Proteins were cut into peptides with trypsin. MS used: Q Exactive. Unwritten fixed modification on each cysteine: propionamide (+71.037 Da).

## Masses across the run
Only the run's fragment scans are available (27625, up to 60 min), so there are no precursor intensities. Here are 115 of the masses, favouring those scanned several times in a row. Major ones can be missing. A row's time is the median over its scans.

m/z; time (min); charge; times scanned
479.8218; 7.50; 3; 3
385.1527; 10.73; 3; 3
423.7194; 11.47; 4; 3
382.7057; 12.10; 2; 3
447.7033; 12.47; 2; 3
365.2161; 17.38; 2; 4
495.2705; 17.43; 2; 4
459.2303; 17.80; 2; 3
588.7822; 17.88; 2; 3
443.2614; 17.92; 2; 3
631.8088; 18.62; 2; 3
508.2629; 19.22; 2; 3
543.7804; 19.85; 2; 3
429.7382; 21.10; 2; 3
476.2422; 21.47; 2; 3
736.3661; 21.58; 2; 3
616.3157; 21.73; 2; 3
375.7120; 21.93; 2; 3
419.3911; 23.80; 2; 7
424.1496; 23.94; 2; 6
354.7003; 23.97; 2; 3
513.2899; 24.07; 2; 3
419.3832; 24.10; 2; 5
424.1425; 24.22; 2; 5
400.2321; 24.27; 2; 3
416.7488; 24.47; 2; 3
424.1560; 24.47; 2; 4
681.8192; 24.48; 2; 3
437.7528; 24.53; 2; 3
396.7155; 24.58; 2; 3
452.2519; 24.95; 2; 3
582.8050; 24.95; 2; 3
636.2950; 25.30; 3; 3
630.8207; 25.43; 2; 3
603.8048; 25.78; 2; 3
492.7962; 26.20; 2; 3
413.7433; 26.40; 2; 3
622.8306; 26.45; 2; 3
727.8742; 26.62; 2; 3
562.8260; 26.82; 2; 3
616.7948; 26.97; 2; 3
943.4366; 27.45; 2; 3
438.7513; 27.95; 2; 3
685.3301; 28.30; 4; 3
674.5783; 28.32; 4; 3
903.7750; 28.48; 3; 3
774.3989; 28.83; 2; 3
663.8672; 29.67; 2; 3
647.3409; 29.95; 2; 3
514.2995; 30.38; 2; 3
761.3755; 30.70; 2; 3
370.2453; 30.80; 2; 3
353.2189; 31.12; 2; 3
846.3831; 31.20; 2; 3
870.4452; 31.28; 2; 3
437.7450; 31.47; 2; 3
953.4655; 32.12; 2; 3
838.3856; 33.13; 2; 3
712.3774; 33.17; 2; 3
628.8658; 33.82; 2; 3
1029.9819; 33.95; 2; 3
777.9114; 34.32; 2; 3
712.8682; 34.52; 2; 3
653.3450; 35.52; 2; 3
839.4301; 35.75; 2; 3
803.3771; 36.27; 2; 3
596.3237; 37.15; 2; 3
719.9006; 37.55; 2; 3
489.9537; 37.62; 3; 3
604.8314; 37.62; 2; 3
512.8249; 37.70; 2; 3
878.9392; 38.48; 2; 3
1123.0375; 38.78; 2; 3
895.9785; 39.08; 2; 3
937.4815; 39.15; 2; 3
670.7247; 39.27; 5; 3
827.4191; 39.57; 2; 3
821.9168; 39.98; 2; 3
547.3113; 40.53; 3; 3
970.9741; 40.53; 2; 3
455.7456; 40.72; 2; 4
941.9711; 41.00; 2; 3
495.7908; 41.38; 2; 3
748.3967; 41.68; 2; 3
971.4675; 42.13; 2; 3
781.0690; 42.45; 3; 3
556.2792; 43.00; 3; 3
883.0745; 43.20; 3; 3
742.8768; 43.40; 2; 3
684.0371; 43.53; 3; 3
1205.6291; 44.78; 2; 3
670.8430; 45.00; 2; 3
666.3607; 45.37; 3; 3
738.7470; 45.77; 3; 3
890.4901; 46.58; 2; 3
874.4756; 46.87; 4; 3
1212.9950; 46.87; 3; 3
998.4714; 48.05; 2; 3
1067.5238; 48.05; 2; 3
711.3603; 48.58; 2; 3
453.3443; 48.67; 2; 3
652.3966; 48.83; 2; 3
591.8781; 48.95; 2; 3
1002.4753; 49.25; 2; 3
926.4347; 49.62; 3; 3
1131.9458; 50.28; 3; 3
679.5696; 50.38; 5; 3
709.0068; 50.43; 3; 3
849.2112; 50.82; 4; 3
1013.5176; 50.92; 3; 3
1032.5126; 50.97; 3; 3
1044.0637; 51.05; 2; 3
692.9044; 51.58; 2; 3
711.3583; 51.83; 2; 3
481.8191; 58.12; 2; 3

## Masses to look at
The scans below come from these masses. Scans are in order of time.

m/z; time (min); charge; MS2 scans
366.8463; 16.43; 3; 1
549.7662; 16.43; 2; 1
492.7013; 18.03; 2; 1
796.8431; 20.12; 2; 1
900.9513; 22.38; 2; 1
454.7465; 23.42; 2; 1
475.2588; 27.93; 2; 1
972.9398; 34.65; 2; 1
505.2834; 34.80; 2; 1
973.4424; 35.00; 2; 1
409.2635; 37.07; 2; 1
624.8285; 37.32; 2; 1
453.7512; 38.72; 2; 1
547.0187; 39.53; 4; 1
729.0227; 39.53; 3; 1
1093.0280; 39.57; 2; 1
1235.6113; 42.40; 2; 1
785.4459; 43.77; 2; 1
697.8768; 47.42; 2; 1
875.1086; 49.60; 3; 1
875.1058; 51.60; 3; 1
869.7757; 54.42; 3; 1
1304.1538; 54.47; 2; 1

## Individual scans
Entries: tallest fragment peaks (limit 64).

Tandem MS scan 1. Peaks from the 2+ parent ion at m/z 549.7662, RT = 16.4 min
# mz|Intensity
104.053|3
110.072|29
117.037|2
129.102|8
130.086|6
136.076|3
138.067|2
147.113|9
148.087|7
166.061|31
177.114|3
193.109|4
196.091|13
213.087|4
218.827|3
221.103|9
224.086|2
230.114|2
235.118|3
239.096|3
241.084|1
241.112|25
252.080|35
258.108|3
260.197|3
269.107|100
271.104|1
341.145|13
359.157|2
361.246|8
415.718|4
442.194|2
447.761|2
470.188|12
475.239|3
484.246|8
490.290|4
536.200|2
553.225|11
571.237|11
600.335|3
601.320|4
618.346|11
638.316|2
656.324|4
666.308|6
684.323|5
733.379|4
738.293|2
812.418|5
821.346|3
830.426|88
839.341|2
Proposed sequence: MHPDQETLK (secure, 99%)
Interpreted peaks: y1 = 147.113, y2 = 260.197, y3 = 361.246, y4 = 490.290, y5 = 618.346, y6 = 733.379, y7 = 830.426, y7(2+) = 415.718, y8(2+) = 484.246, b2 = 269.107, b6 = 738.293, b7 = 839.341, y1-H2O = 129.102, y1-NH3 = 130.086, y5-H2O = 600.335, y5-NH3 = 601.320, y7-H2O = 812.418, y8-H2O(2+) = 475.239, a2 = 241.112, internal PD = 213.087, internal QE-CO = 230.114, internal HP = 235.118, internal QE = 258.108, internal PDQ = 341.145, internal QET = 359.157, internal PDQE = 470.188, internal PDQET = 571.237, internal PDQETL = 684.323, immonium M = 104.053, immonium H = 110.072

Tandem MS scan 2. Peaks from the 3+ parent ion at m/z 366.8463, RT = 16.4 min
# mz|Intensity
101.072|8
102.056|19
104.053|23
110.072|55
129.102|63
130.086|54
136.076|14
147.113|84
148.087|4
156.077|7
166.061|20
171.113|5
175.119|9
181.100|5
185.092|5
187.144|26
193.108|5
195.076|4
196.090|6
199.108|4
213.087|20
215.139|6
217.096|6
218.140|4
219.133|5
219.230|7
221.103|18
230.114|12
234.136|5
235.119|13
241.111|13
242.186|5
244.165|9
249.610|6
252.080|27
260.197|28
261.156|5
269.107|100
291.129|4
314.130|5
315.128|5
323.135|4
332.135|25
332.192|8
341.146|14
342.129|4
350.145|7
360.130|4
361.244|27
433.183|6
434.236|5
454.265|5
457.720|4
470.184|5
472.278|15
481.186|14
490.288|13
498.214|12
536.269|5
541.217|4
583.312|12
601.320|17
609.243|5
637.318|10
The same neutral mass as scan 1, at another charge and at about the same time. Shared peaks include that scan's b2, y1, y2, y3 and y4.
Proposed sequence: MHPDQETLK (secure, 99%)
Interpreted peaks: y1 = 147.113, y2 = 260.197, y3 = 361.244, y4 = 490.288, b2 = 269.107, b4 = 481.186, b5 = 609.243, y1-H2O = 129.102, y1-NH3 = 130.086, y2-H2O = 242.186, y4-H2O = 472.278, y5-NH3 = 601.320, a2 = 241.111, internal PD-CO = 185.092, internal TL-CO = 187.144, internal PD = 213.087, internal TL = 215.139, internal HP = 235.119, internal PDQ = 341.146, internal HPD = 350.145, immonium Q = 101.072, immonium E = 102.056, immonium M = 104.053, immonium H = 110.072

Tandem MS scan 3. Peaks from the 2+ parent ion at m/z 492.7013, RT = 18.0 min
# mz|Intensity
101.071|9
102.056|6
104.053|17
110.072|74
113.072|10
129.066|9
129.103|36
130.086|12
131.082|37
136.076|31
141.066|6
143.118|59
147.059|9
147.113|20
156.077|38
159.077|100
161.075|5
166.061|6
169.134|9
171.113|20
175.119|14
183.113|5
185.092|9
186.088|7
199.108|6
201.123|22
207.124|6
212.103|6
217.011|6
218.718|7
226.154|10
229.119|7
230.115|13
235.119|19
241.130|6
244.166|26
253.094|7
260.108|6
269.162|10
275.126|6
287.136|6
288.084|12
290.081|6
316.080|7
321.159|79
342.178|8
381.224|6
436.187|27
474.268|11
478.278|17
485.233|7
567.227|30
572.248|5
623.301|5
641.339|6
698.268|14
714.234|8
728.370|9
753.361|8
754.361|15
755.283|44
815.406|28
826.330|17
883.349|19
Proposed sequence: TGAGMMDCK (secure, 99%)
Interpreted peaks: y1 = 147.113, y2 = 321.159, y3 = 436.187, y4 = 567.227, y5 = 698.268, y6 = 755.283, y7 = 826.330, y8 = 883.349, b2 = 159.077, b3 = 230.115, b4 = 287.136, y1-H2O = 129.103, y1-NH3 = 130.086, b2-H2O = 141.066, b3-H2O = 212.103, a2 = 131.082, internal GA-CO = 101.071, internal GA = 129.066, internal GAG = 186.088, internal AGM = 260.108, internal DC = 290.081, immonium M = 104.053

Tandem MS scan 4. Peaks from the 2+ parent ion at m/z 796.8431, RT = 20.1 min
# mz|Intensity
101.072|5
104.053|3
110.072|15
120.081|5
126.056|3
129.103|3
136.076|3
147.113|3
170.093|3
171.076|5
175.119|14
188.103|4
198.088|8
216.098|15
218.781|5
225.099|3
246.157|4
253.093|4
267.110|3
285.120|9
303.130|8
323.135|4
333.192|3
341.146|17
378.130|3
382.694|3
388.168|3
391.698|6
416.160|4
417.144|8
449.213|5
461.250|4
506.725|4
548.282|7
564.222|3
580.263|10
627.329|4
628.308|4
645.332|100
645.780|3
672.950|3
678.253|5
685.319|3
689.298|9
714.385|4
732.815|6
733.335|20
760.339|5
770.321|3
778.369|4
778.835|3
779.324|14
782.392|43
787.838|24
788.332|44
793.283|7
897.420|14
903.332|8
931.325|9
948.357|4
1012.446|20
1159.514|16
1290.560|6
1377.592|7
Proposed sequence: QSSMFDDHPSSQAR (secure, 99%)
Interpreted peaks: y1 = 175.119, y2 = 246.157, y4 = 461.250, y5 = 548.282, y6 = 645.332, y7 = 782.392, y7(2+) = 391.698, y8 = 897.420, y8(2+) = 449.213, y9 = 1012.446, y9(2+) = 506.725, y10 = 1159.514, y10(2+) = 580.263, y11 = 1290.560, y11(2+) = 645.780, y12 = 1377.592, y12(2+) = 689.298, y13(2+) = 732.815, b2 = 216.098, b3 = 303.130, b8 = 948.357, y6-H2O = 627.329, y6-NH3 = 628.308, y7-H2O(2+) = 382.694, b2-H2O = 198.088, b3-H2O = 285.120, b4-H2O = 416.160, b4-NH3 = 417.144, b6-H2O = 678.253, b7-H2O = 793.283, b8-NH3 = 931.325, a1 = 101.072, a2 = 188.103, precursor-H2O(2+) = 787.838, precursor-NH3(2+) = 788.332, internal DH-CO = 225.099, internal DH = 253.093, internal FDD = 378.130, immonium M = 104.053, immonium H = 110.072, immonium F = 120.081

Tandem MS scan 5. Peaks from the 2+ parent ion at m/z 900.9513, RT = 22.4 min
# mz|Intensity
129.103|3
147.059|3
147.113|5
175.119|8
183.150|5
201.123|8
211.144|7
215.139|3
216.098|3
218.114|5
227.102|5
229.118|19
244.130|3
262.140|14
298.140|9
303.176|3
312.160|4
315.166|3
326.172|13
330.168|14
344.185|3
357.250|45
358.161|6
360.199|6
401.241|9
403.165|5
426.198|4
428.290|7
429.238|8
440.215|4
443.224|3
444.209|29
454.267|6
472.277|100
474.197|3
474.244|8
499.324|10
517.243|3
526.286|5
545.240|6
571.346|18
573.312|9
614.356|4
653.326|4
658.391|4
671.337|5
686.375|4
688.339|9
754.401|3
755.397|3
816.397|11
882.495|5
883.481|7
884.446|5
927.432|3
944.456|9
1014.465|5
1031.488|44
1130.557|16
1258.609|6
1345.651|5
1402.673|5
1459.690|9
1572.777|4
Proposed sequence: VELGGSQVSQQDVNGQR (secure, 99%)
Interpreted peaks: y1 = 175.119, y2 = 303.176, y3 = 360.199, y4 = 474.244, y5 = 573.312, y6 = 688.339, y7 = 816.397, y8 = 944.456, y9 = 1031.488, y10 = 1130.557, y11 = 1258.609, y12 = 1345.651, y13 = 1402.673, y14 = 1459.690, y15 = 1572.777, b2 = 229.118, b7 = 671.337, y8-NH3 = 927.432, y9-NH3 = 1014.465, b7-H2O = 653.326, a2 = 201.123, internal SQV = 315.166, internal QVSQ = 443.224

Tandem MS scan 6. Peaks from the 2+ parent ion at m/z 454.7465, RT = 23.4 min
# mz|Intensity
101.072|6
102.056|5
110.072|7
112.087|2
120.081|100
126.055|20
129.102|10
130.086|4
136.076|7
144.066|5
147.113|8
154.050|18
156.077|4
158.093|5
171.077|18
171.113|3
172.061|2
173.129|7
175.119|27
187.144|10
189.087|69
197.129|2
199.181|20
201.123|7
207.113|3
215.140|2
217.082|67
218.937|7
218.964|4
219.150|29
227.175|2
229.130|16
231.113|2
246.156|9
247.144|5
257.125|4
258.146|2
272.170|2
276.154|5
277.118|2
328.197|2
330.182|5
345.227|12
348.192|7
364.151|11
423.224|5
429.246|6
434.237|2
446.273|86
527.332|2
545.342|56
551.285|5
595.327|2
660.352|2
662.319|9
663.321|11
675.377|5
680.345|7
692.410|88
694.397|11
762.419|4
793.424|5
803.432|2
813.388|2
Proposed sequence: SEFVTVAR (secure, 99%)
Interpreted peaks: y1 = 175.119, y2 = 246.156, y3 = 345.227, y4 = 446.273, y5 = 545.342, y6 = 692.410, b2 = 217.082, b3 = 364.151, y1-NH3 = 158.093, y2-NH3 = 229.130, y3-NH3 = 328.197, y4-NH3 = 429.246, y5-H2O = 527.332, a2 = 189.087, internal VA = 171.113, internal VT-CO = 173.129, internal VT = 201.123, internal FV-CO = 219.150, internal FV = 247.144, internal EF = 277.118, internal FVT-H2O = 330.182, internal FVT = 348.192, immonium E = 102.056, immonium R-NH3 = 112.087, immonium F = 120.081

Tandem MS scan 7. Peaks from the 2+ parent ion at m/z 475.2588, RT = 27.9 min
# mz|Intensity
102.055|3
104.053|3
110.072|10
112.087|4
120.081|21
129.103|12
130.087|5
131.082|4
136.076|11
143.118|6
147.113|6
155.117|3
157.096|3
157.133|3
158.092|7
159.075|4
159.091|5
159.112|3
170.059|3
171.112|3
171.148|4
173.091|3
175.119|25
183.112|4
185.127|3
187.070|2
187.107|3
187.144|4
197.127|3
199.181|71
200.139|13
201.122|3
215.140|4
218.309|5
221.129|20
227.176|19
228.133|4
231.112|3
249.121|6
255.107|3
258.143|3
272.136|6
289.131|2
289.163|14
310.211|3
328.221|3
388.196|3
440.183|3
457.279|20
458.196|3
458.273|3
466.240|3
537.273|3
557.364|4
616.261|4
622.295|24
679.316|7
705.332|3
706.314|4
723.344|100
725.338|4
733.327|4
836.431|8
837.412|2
Proposed sequence: LITFGENR (secure, 98%)
Interpreted peaks: y1 = 175.119, y2 = 289.163, y5 = 622.295, y6 = 723.344, y7 = 836.431, b2 = 227.176, b3 = 328.221, y1-NH3 = 158.092, y2-NH3 = 272.136, y4-NH3 = 458.196, y6-H2O = 705.332, y6-NH3 = 706.314, b3-H2O = 310.211, b4-H2O = 457.279, a2 = 199.181, internal GE-CO = 159.075, internal GE = 187.070, internal IT-CO = 187.144, internal IT-H2O = 197.127, internal IT = 215.140, internal TF-CO = 221.129, internal TF-H2O = 231.112, internal TF = 249.121, immonium E = 102.055, immonium R-NH3 = 112.087, immonium F = 120.081

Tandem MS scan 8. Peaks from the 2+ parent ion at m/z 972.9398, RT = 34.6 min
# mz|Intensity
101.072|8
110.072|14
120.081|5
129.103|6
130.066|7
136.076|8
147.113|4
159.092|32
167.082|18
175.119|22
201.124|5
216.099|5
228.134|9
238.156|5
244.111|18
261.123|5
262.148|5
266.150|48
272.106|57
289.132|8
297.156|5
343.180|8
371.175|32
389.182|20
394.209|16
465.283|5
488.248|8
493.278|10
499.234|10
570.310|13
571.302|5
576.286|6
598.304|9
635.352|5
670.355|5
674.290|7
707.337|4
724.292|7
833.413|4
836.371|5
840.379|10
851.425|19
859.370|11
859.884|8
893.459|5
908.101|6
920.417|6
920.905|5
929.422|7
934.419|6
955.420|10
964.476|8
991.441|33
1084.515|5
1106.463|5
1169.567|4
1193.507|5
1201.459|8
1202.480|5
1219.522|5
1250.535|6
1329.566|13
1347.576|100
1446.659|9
Proposed sequence: AGVPCVPGSDGPLTDDMDK (secure, 99%)
Interpreted peaks: y1 = 147.113, y6 = 724.292, y8 = 934.419, y9 = 991.441, y10 = 1106.463, y11 = 1193.507, y12 = 1250.535, y13 = 1347.576, y13(2+) = 674.290, y14 = 1446.659, y16(2+) = 859.370, b3 = 228.134, b5 = 499.234, b6 = 598.304, y1-H2O = 129.103, y13-H2O = 1329.566, a2 = 101.072, a6 = 570.310, internal VPC = 371.175

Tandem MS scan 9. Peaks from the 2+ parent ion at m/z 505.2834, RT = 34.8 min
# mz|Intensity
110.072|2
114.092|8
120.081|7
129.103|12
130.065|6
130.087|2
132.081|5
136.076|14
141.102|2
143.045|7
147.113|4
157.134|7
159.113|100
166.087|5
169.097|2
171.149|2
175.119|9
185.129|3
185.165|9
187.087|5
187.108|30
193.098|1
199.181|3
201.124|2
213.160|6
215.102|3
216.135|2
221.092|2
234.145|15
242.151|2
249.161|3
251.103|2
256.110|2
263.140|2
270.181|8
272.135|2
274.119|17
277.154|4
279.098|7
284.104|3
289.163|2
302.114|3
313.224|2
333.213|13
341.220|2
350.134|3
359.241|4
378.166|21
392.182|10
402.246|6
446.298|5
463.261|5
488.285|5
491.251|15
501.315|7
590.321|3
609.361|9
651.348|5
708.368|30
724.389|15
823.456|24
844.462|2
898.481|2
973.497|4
Proposed sequence: SVVDYLVSK (secure, 99%)
Interpreted peaks: y1 = 147.113, y2 = 234.145, y3 = 333.213, y4 = 446.298, y5 = 609.361, y6 = 724.389, y7 = 823.456, b2 = 187.108, y1-H2O = 129.103, y1-NH3 = 130.087, y2-H2O = 216.135, b2-H2O = 169.097, a2 = 159.113, internal LV-CO = 185.165, internal LV = 213.160, internal VD = 215.102, internal YL-CO = 249.161, internal DY-CO = 251.103, internal YL = 277.154, internal DY = 279.098, internal VDY = 378.166, internal DYL = 392.182, internal VDYL = 491.251, immonium Y = 136.076

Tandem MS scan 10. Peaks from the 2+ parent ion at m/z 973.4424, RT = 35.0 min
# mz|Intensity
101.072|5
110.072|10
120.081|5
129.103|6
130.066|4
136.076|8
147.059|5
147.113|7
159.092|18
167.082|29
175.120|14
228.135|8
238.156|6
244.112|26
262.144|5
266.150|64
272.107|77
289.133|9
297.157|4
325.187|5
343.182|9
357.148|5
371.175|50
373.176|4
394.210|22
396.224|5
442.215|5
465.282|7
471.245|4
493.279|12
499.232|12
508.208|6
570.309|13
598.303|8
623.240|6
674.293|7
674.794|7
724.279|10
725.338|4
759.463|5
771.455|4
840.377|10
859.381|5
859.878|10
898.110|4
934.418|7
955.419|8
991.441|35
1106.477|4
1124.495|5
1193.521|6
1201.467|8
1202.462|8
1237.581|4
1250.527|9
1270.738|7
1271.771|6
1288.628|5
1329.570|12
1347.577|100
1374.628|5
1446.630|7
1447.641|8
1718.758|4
Proposed sequence: AGVPCVPGSDGPLTDDMDK isolated at M+1 (secure, 99%)
Interpreted peaks: y1 = 147.113, y2 = 262.144, y4 = 508.208, y5 = 623.240, y6 = 724.279, y8 = 934.418, y9 = 991.441, y10 = 1106.477, y11 = 1193.521, y12 = 1250.527, y13 = 1347.577, y13(2+) = 674.293, y14 = 1446.630, y16(2+) = 859.381, b3 = 228.135, b4 = 325.187, b5 = 499.232, b6 = 598.303, y1-H2O = 129.103, y13-H2O = 1329.570, a2 = 101.072, a6 = 570.309, internal VPC = 371.175, y13(2+) M+1 = 674.794, y16(2+) M+1 = 859.878, y14 M+1 = 1447.641

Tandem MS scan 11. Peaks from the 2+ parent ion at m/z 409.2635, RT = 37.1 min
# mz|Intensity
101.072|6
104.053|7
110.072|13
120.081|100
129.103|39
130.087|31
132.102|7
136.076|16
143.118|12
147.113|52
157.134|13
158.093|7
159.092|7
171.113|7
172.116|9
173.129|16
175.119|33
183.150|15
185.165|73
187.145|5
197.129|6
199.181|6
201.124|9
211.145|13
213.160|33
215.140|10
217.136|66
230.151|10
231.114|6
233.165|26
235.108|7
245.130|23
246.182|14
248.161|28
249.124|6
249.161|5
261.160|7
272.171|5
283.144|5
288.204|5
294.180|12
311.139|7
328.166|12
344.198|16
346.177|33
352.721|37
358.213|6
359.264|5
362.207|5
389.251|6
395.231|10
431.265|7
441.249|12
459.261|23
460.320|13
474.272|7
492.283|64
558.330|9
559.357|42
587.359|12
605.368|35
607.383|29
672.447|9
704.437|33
Proposed sequence: LPFTLVK (secure, 98%)
Interpreted peaks: y1 = 147.113, y2 = 246.182, y3 = 359.264, y5 = 607.383, y6 = 704.437, y6(2+) = 352.721, b2 = 211.145, b3 = 358.213, b4 = 459.261, y1-H2O = 129.103, y1-NH3 = 130.087, b4-H2O = 441.249, a2 = 183.150, a4 = 431.265, internal PFT-H2O = 328.166, internal FTL-H2O = 344.198, internal PFT = 346.177, internal FTL = 362.207, internal PFTLV = 558.330, immonium F = 120.081

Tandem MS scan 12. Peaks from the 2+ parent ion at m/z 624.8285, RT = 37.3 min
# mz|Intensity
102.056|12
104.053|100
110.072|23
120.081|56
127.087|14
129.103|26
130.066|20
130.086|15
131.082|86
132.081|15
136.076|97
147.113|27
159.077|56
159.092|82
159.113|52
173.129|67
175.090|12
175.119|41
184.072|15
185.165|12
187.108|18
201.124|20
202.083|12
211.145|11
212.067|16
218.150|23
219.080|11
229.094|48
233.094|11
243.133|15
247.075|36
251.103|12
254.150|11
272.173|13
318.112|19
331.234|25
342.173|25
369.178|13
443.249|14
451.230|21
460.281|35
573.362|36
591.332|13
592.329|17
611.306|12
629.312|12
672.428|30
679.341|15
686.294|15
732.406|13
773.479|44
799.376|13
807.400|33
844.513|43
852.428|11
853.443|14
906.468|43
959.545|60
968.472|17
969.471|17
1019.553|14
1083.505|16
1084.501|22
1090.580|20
Proposed sequence: SAMDATVLEIAK (secure, 99%)
Interpreted peaks: y1 = 147.113, y2 = 218.150, y3 = 331.234, y4 = 460.281, y5 = 573.362, y6 = 672.428, y7 = 773.479, y8 = 844.513, y9 = 959.545, y10 = 1090.580, b2 = 159.077, y1-H2O = 129.103, y1-NH3 = 130.086, y2-NH3 = 201.124, y4-NH3 = 443.249, a2 = 131.082, internal AMD = 318.112, immonium E = 102.056, immonium M = 104.053

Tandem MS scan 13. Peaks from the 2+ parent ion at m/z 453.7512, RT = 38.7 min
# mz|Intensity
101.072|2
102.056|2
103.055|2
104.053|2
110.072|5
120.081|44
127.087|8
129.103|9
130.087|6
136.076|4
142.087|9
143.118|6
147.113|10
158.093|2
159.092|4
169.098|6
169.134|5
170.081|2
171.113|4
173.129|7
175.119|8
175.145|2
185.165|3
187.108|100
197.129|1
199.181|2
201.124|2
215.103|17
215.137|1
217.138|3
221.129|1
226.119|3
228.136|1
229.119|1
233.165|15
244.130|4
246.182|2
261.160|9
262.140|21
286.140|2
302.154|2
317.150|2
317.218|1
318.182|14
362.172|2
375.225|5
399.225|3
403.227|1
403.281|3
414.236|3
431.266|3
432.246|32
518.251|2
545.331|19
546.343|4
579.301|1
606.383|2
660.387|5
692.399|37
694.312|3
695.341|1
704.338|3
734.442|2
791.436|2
Proposed sequence: DVFLGLDK (secure, 99%)
Interpreted peaks: y1 = 147.113, y2 = 262.140, y3 = 375.225, y4 = 432.246, y5 = 545.331, y6 = 692.399, b2 = 215.103, b3 = 362.172, y1-H2O = 129.103, y1-NH3 = 130.087, y2-H2O = 244.130, y4-H2O = 414.236, a2 = 187.108, internal LG-CO = 143.118, internal LG = 171.113, internal LD-CO = 201.124, internal LD = 229.119, internal FL-CO = 233.165, internal FL = 261.160, internal GLD = 286.140, internal FLG = 318.182, internal LGLD = 399.225, internal FLGL = 431.266, immonium F = 120.081

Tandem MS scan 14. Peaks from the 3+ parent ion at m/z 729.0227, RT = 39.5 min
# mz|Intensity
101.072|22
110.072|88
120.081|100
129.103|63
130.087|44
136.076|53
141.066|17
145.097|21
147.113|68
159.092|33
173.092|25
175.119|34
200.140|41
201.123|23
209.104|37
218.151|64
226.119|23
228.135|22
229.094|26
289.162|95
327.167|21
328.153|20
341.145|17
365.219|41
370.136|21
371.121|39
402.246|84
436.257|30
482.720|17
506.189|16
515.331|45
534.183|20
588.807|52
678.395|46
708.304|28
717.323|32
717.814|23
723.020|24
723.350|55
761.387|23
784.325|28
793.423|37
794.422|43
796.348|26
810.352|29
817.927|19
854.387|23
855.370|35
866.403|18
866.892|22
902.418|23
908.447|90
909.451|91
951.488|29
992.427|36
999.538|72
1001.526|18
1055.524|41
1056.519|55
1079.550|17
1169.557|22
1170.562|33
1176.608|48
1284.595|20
Proposed sequence: QGSDYLHAHPQDTWLAFAK (secure, 99%)
Interpreted peaks: y1 = 147.113, y2 = 218.151, y3 = 365.219, y4 = 436.257, y8 = 951.488, y9 = 1079.550, y10 = 1176.608, y10(2+) = 588.807, y13(2+) = 761.387, y14(2+) = 817.927, y1-H2O = 129.103, y1-NH3 = 130.087, y2-H2O = 200.140, y2-NH3 = 201.123, b4-H2O = 370.136, b4-NH3 = 371.121, b5-NH3 = 534.183, b7-NH3 = 784.325, b8-H2O = 854.387, b8-NH3 = 855.370, b9-NH3 = 992.427, b14-NH3(2+) = 810.352, b15-H2O(2+) = 866.403, b15-NH3(2+) = 866.892, b16-NH3(2+) = 902.418, a1 = 101.072, precursor-H2O(3+) = 723.020, precursor-NH3(3+) = 723.350, internal HA = 209.104, internal PQ = 226.119, internal PQD = 341.145, immonium H = 110.072, immonium F = 120.081, immonium Y = 136.076, immonium W = 159.092

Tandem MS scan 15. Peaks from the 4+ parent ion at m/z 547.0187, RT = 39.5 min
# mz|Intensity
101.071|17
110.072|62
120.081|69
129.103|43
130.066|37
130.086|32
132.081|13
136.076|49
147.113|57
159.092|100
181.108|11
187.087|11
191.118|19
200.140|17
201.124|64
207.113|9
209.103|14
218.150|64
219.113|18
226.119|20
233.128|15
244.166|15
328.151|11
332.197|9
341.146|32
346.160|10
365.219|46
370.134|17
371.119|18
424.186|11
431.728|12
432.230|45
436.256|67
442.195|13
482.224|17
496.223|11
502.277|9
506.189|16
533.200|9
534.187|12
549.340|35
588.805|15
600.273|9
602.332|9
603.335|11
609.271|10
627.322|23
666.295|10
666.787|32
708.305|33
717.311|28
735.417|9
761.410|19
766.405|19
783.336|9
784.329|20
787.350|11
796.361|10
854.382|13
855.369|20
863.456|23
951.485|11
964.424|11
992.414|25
The same neutral mass as scan 14, in a different charge state and at about the same time. Shared peaks include scan 14's y1, y2, y3, y4, y8 and y10(2+).
Proposed sequence: QGSDYLHAHPQDTWLAFAK (probable, 90%)
Interpreted peaks: y1 = 147.113, y2 = 218.150, y3 = 365.219, y4 = 436.256, y5 = 549.340, y6 = 735.417, y8 = 951.485, y10(2+) = 588.805, y1-H2O = 129.103, y1-NH3 = 130.086, y2-H2O = 200.140, y2-NH3 = 201.124, b4-H2O = 370.134, b4-NH3 = 371.119, b5-H2O = 533.200, b5-NH3 = 534.187, b7-H2O = 783.336, b7-NH3 = 784.329, b8-H2O = 854.382, b8-NH3 = 855.369, b9-NH3 = 992.414, b9-H2O(2+) = 496.223, b11-NH3(2+) = 609.271, b12-H2O(2+) = 666.295, b12-NH3(2+) = 666.787, b13-NH3(2+) = 717.311, a1 = 101.071, internal HA-CO = 181.108, internal AF-CO = 191.118, internal HA = 209.103, internal AF = 219.113, internal PQ = 226.119, internal LAF = 332.197, internal PQD = 341.146, internal HAH = 346.160, internal PQDT = 442.195, immonium H = 110.072, immonium F = 120.081, immonium Y = 136.076, immonium W = 159.092

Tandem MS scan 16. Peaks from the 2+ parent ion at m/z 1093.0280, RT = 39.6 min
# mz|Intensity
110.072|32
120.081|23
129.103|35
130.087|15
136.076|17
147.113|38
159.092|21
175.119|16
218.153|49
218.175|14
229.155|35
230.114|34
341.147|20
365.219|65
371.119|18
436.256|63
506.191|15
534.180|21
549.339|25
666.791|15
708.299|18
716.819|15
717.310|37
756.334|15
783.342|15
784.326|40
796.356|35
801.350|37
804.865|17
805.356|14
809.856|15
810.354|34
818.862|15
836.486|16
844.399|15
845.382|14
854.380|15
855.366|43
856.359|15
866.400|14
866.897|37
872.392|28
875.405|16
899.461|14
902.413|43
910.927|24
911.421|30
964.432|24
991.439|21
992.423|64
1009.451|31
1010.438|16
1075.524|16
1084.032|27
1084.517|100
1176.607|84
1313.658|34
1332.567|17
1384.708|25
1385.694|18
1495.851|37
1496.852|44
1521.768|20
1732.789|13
The same neutral mass as scan 15, at another charge and at about the same time. The peaks in common include that scan's y1, y2, y3, y4 and y5.
Proposed sequence: QGSDYLHAHPQDTWLAFAK (secure, 99%)
Interpreted peaks: y1 = 147.113, y2 = 218.153, y3 = 365.219, y4 = 436.256, y5 = 549.339, y10 = 1176.607, y11 = 1313.658, y12 = 1384.708, y13 = 1521.768, y15(2+) = 899.461, b7 = 801.350, b8 = 872.392, b9 = 1009.451, b14(2+) = 818.862, b15(2+) = 875.405, b16(2+) = 910.927, y1-H2O = 129.103, y1-NH3 = 130.087, b4-NH3 = 371.119, b5-NH3 = 534.180, b7-H2O = 783.342, b7-NH3 = 784.326, b8-H2O = 854.380, b8-NH3 = 855.366, b9-H2O = 991.439, b9-NH3 = 992.423, b12-NH3 = 1332.567, b12-NH3(2+) = 666.791, b13-H2O(2+) = 716.819, b13-NH3(2+) = 717.310, b14-H2O(2+) = 809.856, b14-NH3(2+) = 810.354, b15-NH3 = 1732.789, b15-H2O(2+) = 866.400, b15-NH3(2+) = 866.897, b16-NH3(2+) = 902.413, a8 = 844.399, precursor-H2O(2+) = 1084.032, precursor-NH3(2+) = 1084.517, internal PQD = 341.147, immonium H = 110.072, immonium F = 120.081, immonium Y = 136.076, immonium W = 159.092, b16(2+) M+1 = 911.421

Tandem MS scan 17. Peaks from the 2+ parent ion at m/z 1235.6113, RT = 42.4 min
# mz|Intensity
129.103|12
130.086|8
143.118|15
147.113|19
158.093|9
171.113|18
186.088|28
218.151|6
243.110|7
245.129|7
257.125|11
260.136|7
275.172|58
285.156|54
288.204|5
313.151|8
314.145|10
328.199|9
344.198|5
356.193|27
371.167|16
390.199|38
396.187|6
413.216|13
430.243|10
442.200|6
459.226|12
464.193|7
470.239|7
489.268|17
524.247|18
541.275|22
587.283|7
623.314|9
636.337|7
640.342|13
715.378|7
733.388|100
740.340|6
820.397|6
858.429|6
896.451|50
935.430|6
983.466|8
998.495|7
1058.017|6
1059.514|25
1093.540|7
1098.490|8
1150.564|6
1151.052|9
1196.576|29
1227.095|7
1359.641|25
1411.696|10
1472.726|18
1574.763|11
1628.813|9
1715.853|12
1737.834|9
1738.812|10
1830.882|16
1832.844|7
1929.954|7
Proposed sequence: AVNAGQVDSGVIYHYYPFVDGAK (secure, 99%)
Interpreted peaks: y1 = 147.113, y2 = 218.151, y3 = 275.172, y4 = 390.199, y5 = 489.268, y6 = 636.337, y7 = 733.388, y8 = 896.451, y9 = 1059.514, y10 = 1196.576, y11 = 1359.641, y12 = 1472.726, y14 = 1628.813, y15 = 1715.853, y15(2+) = 858.429, y16 = 1830.882, y17 = 1929.954, y19(2+) = 1058.017, y20(2+) = 1093.540, y21(2+) = 1150.564, b2 = 171.113, b3 = 285.156, b4 = 356.193, b5 = 413.216, b6 = 541.275, b7 = 640.342, b11 = 998.495, b14 = 1411.696, b15 = 1574.763, b16 = 1737.834, y1-H2O = 129.103, y1-NH3 = 130.086, y7-H2O = 715.378, b5-NH3 = 396.187, b6-NH3 = 524.247, b7-NH3 = 623.314, a2 = 143.118, a4 = 328.199, precursor-NH3(2+) = 1227.095, internal NA-CO = 158.093, internal NA = 186.088, internal NAG = 243.110, internal PF = 245.129, internal AGQ = 257.125, internal PFV = 344.198, internal NAGQ = 371.167, internal PFVD = 459.226, internal YHY = 464.193, internal PFVDGA = 587.283

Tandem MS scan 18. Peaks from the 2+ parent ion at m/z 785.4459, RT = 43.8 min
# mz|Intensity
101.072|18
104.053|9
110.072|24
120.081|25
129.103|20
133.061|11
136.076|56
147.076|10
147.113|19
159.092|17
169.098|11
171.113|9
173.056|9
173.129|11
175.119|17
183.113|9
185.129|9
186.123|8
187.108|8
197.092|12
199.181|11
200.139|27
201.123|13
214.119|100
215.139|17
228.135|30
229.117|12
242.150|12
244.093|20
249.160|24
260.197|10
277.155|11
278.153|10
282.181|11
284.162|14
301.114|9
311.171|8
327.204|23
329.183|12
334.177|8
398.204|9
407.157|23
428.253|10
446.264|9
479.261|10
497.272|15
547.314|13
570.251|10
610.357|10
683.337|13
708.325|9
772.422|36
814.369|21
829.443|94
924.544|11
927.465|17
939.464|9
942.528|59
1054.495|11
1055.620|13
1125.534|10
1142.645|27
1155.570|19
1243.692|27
Proposed sequence: VNITSILGPQTADLK (secure, 99%)
Interpreted peaks: y1 = 147.113, y2 = 260.197, y4 = 446.264, y5 = 547.314, y7 = 772.422, y8 = 829.443, y9 = 942.528, y10 = 1055.620, y11 = 1142.645, y12 = 1243.692, b2 = 214.119, b3 = 327.204, b4 = 428.253, y1-H2O = 129.103, b2-NH3 = 197.092, b5-H2O = 497.272, b6-H2O = 610.357, a2 = 186.123, internal LG = 171.113, internal SI-CO = 173.129, internal SI-H2O = 183.113, internal NI-CO = 200.139, internal SI = 201.123, internal IT = 215.139, internal NI = 228.135, internal DL = 229.117, internal NIT-H2O = 311.171, internal NIT = 329.183, internal PQTA = 398.204, immonium Q = 101.072

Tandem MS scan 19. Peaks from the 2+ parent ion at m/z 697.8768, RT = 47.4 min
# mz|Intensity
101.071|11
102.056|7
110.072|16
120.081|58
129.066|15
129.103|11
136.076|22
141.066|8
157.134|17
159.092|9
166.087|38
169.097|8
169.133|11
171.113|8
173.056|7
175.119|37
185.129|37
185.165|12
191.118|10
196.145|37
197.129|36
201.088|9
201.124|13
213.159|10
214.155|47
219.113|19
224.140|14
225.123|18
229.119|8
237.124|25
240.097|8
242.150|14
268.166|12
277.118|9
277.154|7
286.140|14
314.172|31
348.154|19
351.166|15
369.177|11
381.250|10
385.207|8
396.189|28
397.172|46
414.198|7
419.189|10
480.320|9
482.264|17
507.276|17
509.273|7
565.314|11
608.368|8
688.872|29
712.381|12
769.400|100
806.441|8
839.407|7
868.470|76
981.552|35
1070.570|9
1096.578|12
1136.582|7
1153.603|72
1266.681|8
Proposed sequence: QLGDIVGFNYLR (secure, 99%)
Interpreted peaks: y1 = 175.119, y4 = 565.314, y5 = 712.381, y6 = 769.400, y6(2+) = 385.207, y7 = 868.470, y8 = 981.552, y9 = 1096.578, y10 = 1153.603, y11 = 1266.681, b2 = 242.150, b4 = 414.198, y10-NH3 = 1136.582, b2-H2O = 224.140, b2-NH3 = 225.123, b4-H2O = 396.189, b4-NH3 = 397.172, b5-H2O = 509.273, a1 = 101.071, a2 = 214.155, precursor-H2O(2+) = 688.872, internal LG = 171.113, internal GD = 173.056, internal IV-CO = 185.165, internal DI-CO = 201.124, internal IV = 213.159, internal DI = 229.119, internal YL = 277.154, internal LGD = 286.140, immonium F = 120.081, immonium Y = 136.076

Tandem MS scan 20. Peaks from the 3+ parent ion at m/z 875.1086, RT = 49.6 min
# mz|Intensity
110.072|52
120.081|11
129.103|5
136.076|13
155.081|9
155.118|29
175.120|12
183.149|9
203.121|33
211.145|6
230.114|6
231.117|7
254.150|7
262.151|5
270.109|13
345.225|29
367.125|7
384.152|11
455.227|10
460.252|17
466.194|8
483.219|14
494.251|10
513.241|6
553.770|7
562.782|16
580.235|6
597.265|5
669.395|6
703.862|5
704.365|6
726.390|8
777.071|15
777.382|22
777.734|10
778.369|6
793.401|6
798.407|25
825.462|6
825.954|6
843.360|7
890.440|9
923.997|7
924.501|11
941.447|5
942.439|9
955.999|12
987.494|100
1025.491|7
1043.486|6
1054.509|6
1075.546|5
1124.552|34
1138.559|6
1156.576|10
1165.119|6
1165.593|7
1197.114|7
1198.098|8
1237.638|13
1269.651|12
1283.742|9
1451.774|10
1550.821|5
Proposed sequence: VMPGDNVNM[+15.9949]VVTLIHPIAMDDGLR (secure, 98%)
Interpreted peaks: y1 = 175.120, y3 = 345.225, y4 = 460.252, y8 = 890.440, y9 = 987.494, y9(2+) = 494.251, y10 = 1124.552, y10(2+) = 562.782, y11 = 1237.638, y13 = 1451.774, y13(2+) = 726.390, y15(2+) = 825.462, y17(2+) = 955.999, y22(2+) = 1197.114, y22(3+) = 798.407, b2 = 231.117, y10-H2O(2+) = 553.770, y17-CH4SO(2+) = 923.997, a2 = 203.121, internal PG = 155.081, internal PI-CO = 183.149, internal PI = 211.145, internal PGD = 270.109, internal PGDN = 384.152, internal PGDNV = 483.219, internal PGDNVN = 597.265, immonium H = 110.072, y17-CH4SO(2+) M+1 = 924.501

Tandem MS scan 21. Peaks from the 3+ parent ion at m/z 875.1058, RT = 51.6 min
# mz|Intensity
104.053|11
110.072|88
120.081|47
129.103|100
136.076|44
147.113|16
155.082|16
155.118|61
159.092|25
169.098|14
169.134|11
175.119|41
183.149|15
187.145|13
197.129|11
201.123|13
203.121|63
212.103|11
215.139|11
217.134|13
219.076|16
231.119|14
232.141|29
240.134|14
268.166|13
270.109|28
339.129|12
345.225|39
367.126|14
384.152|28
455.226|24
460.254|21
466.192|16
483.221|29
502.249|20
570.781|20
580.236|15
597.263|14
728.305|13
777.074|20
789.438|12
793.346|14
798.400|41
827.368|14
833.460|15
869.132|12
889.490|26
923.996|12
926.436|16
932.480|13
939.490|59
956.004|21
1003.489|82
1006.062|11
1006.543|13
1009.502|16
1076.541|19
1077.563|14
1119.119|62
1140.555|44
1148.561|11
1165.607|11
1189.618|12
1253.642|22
Same precursor as scan 20, but 2 min later. A modification may sit on another residue here, which would move the fragments between the two sites. The peaks in common include scan 20's b2, y1, y3, y4 and y17(2+).
Proposed sequence: VMPGDNVNMVVTLIHPIAM[+15.9949]DDGLR (secure, 99%)
Interpreted peaks: y1 = 175.119, y3 = 345.225, y4 = 460.254, y7 = 793.346, y9 = 1003.489, y9(2+) = 502.249, y10 = 1140.555, y10(2+) = 570.781, y11 = 1253.642, y15(2+) = 833.460, y17(2+) = 956.004, y21(2+) = 1148.561, b2 = 231.119, b8 = 827.368, y9-CH4SO = 939.490, y17-CH4SO(2+) = 923.996, a2 = 203.121, internal PGD = 270.109, internal PGDN = 384.152, internal PGDNV = 483.221, internal PGDNVN = 597.263, immonium M = 104.053, immonium H = 110.072

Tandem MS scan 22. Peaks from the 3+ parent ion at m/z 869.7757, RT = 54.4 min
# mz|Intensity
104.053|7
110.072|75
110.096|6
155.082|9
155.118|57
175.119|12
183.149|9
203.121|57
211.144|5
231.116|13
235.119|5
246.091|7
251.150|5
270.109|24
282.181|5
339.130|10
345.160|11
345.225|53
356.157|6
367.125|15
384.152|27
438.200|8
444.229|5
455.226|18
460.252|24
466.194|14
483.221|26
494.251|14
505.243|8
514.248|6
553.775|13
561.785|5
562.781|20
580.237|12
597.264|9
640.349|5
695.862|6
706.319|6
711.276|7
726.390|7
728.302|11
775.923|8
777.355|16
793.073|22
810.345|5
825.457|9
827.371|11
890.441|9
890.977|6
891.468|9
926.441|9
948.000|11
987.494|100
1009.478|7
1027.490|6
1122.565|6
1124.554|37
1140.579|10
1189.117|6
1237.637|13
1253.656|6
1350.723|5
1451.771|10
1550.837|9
Relative to scan 21, this peptide measures about 15.99 Da lighter. Recurring here: that scan's b2, b8, y1, y3 and y4. Moved by the same mass, divided by the ion's charge: that scan's y7 to 777.355, y9 to 987.494, y9(2+) to 494.251, y10 to 1124.554, y10(2+) to 562.781.
Proposed sequence: VMPGDNVNMVVTLIHPIAMDDGLR (secure, 99%)
Interpreted peaks: y1 = 175.119, y3 = 345.225, y4 = 460.252, y6 = 706.319, y7 = 777.355, y8 = 890.441, y9 = 987.494, y9(2+) = 494.251, y10 = 1124.554, y10(2+) = 562.781, y11 = 1237.637, y12 = 1350.723, y13 = 1451.771, y13(2+) = 726.390, y14 = 1550.837, y14(2+) = 775.923, y15(2+) = 825.457, y16(2+) = 890.977, y17(2+) = 948.000, y21(2+) = 1140.579, y22(3+) = 793.073, b2 = 231.116, b8 = 827.371, y10-H2O(2+) = 553.775, b8-NH3 = 810.345, a2 = 203.121, internal PG = 155.082, internal PI-CO = 183.149, internal PI = 211.144, internal HP = 235.119, internal NM = 246.091, internal IH = 251.150, internal PGD = 270.109, internal PIA = 282.181, internal VNM = 345.160, internal PGDN = 384.152, internal VNMV = 444.229, internal PGDNV = 483.221, internal PGDNVN = 597.264, immonium M = 104.053, immonium H = 110.072

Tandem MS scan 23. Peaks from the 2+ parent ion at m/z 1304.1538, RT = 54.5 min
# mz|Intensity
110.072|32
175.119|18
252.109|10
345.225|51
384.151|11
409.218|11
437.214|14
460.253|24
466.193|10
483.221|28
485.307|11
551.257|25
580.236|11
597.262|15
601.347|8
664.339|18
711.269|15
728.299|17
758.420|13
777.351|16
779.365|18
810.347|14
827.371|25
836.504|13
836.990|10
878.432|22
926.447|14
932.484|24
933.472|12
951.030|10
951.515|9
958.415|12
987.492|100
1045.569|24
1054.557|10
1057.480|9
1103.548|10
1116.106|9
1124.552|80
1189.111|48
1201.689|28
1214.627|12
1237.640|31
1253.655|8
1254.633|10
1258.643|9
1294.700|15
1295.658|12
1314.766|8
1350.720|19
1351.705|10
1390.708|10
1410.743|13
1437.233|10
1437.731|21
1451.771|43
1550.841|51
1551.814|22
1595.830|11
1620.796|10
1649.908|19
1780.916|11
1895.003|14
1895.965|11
Same neutral mass as scan 22, in a different charge state and at about the same time. Recurring here: scan 22's y4, y7, y9, y10, y11, y12, y13 and y14.
Proposed sequence: VMPGDNVNMVVTLIHPIAMDDGLR (secure, 99%)
Interpreted peaks: y1 = 175.119, y3 = 345.225, y4 = 460.253, y7 = 777.351, y9 = 987.492, y10 = 1124.552, y11 = 1237.640, y12 = 1350.720, y13 = 1451.771, y14 = 1550.841, y15 = 1649.908, y17 = 1895.003, y19(2+) = 1054.557, y22(2+) = 1189.111, y23(2+) = 1254.633, b8 = 827.371, b9 = 958.415, b10 = 1057.480, b18(2+) = 951.515, y20-NH3(2+) = 1103.548, b8-NH3 = 810.347, precursor-NH3(2+) = 1295.658, internal PGDN = 384.151, internal PGDNV = 483.221, internal PGDNVN = 597.262, immonium H = 110.072

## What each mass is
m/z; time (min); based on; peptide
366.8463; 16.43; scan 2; MHPDQETLK
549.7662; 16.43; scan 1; MHPDQETLK
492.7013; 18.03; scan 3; TGAGMMDCK
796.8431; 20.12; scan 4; QSSMFDDHPSSQAR
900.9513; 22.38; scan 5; VELGGSQVSQQDVNGQR
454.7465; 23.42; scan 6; SEFVTVAR
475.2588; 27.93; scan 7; LITFGENR
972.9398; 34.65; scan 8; AGVPCVPGSDGPLTDDMDK
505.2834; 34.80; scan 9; SVVDYLVSK
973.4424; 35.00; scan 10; AGVPCVPGSDGPLTDDMDK isolated at M+1
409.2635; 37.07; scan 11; LPFTLVK
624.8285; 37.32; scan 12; SAMDATVLEIAK
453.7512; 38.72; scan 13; DVFLGLDK
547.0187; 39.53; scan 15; QGSDYLHAHPQDTWLAFAK
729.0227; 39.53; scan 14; QGSDYLHAHPQDTWLAFAK
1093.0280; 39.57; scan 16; QGSDYLHAHPQDTWLAFAK
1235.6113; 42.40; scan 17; AVNAGQVDSGVIYHYYPFVDGAK
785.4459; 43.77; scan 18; VNITSILGPQTADLK
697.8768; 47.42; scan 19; QLGDIVGFNYLR
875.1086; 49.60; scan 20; VMPGDNVNM[+15.9949]VVTLIHPIAMDDGLR
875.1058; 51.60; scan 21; VMPGDNVNMVVTLIHPIAM[+15.9949]DDGLR
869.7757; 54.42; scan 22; VMPGDNVNMVVTLIHPIAMDDGLR
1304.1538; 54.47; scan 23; VMPGDNVNMVVTLIHPIAMDDGLR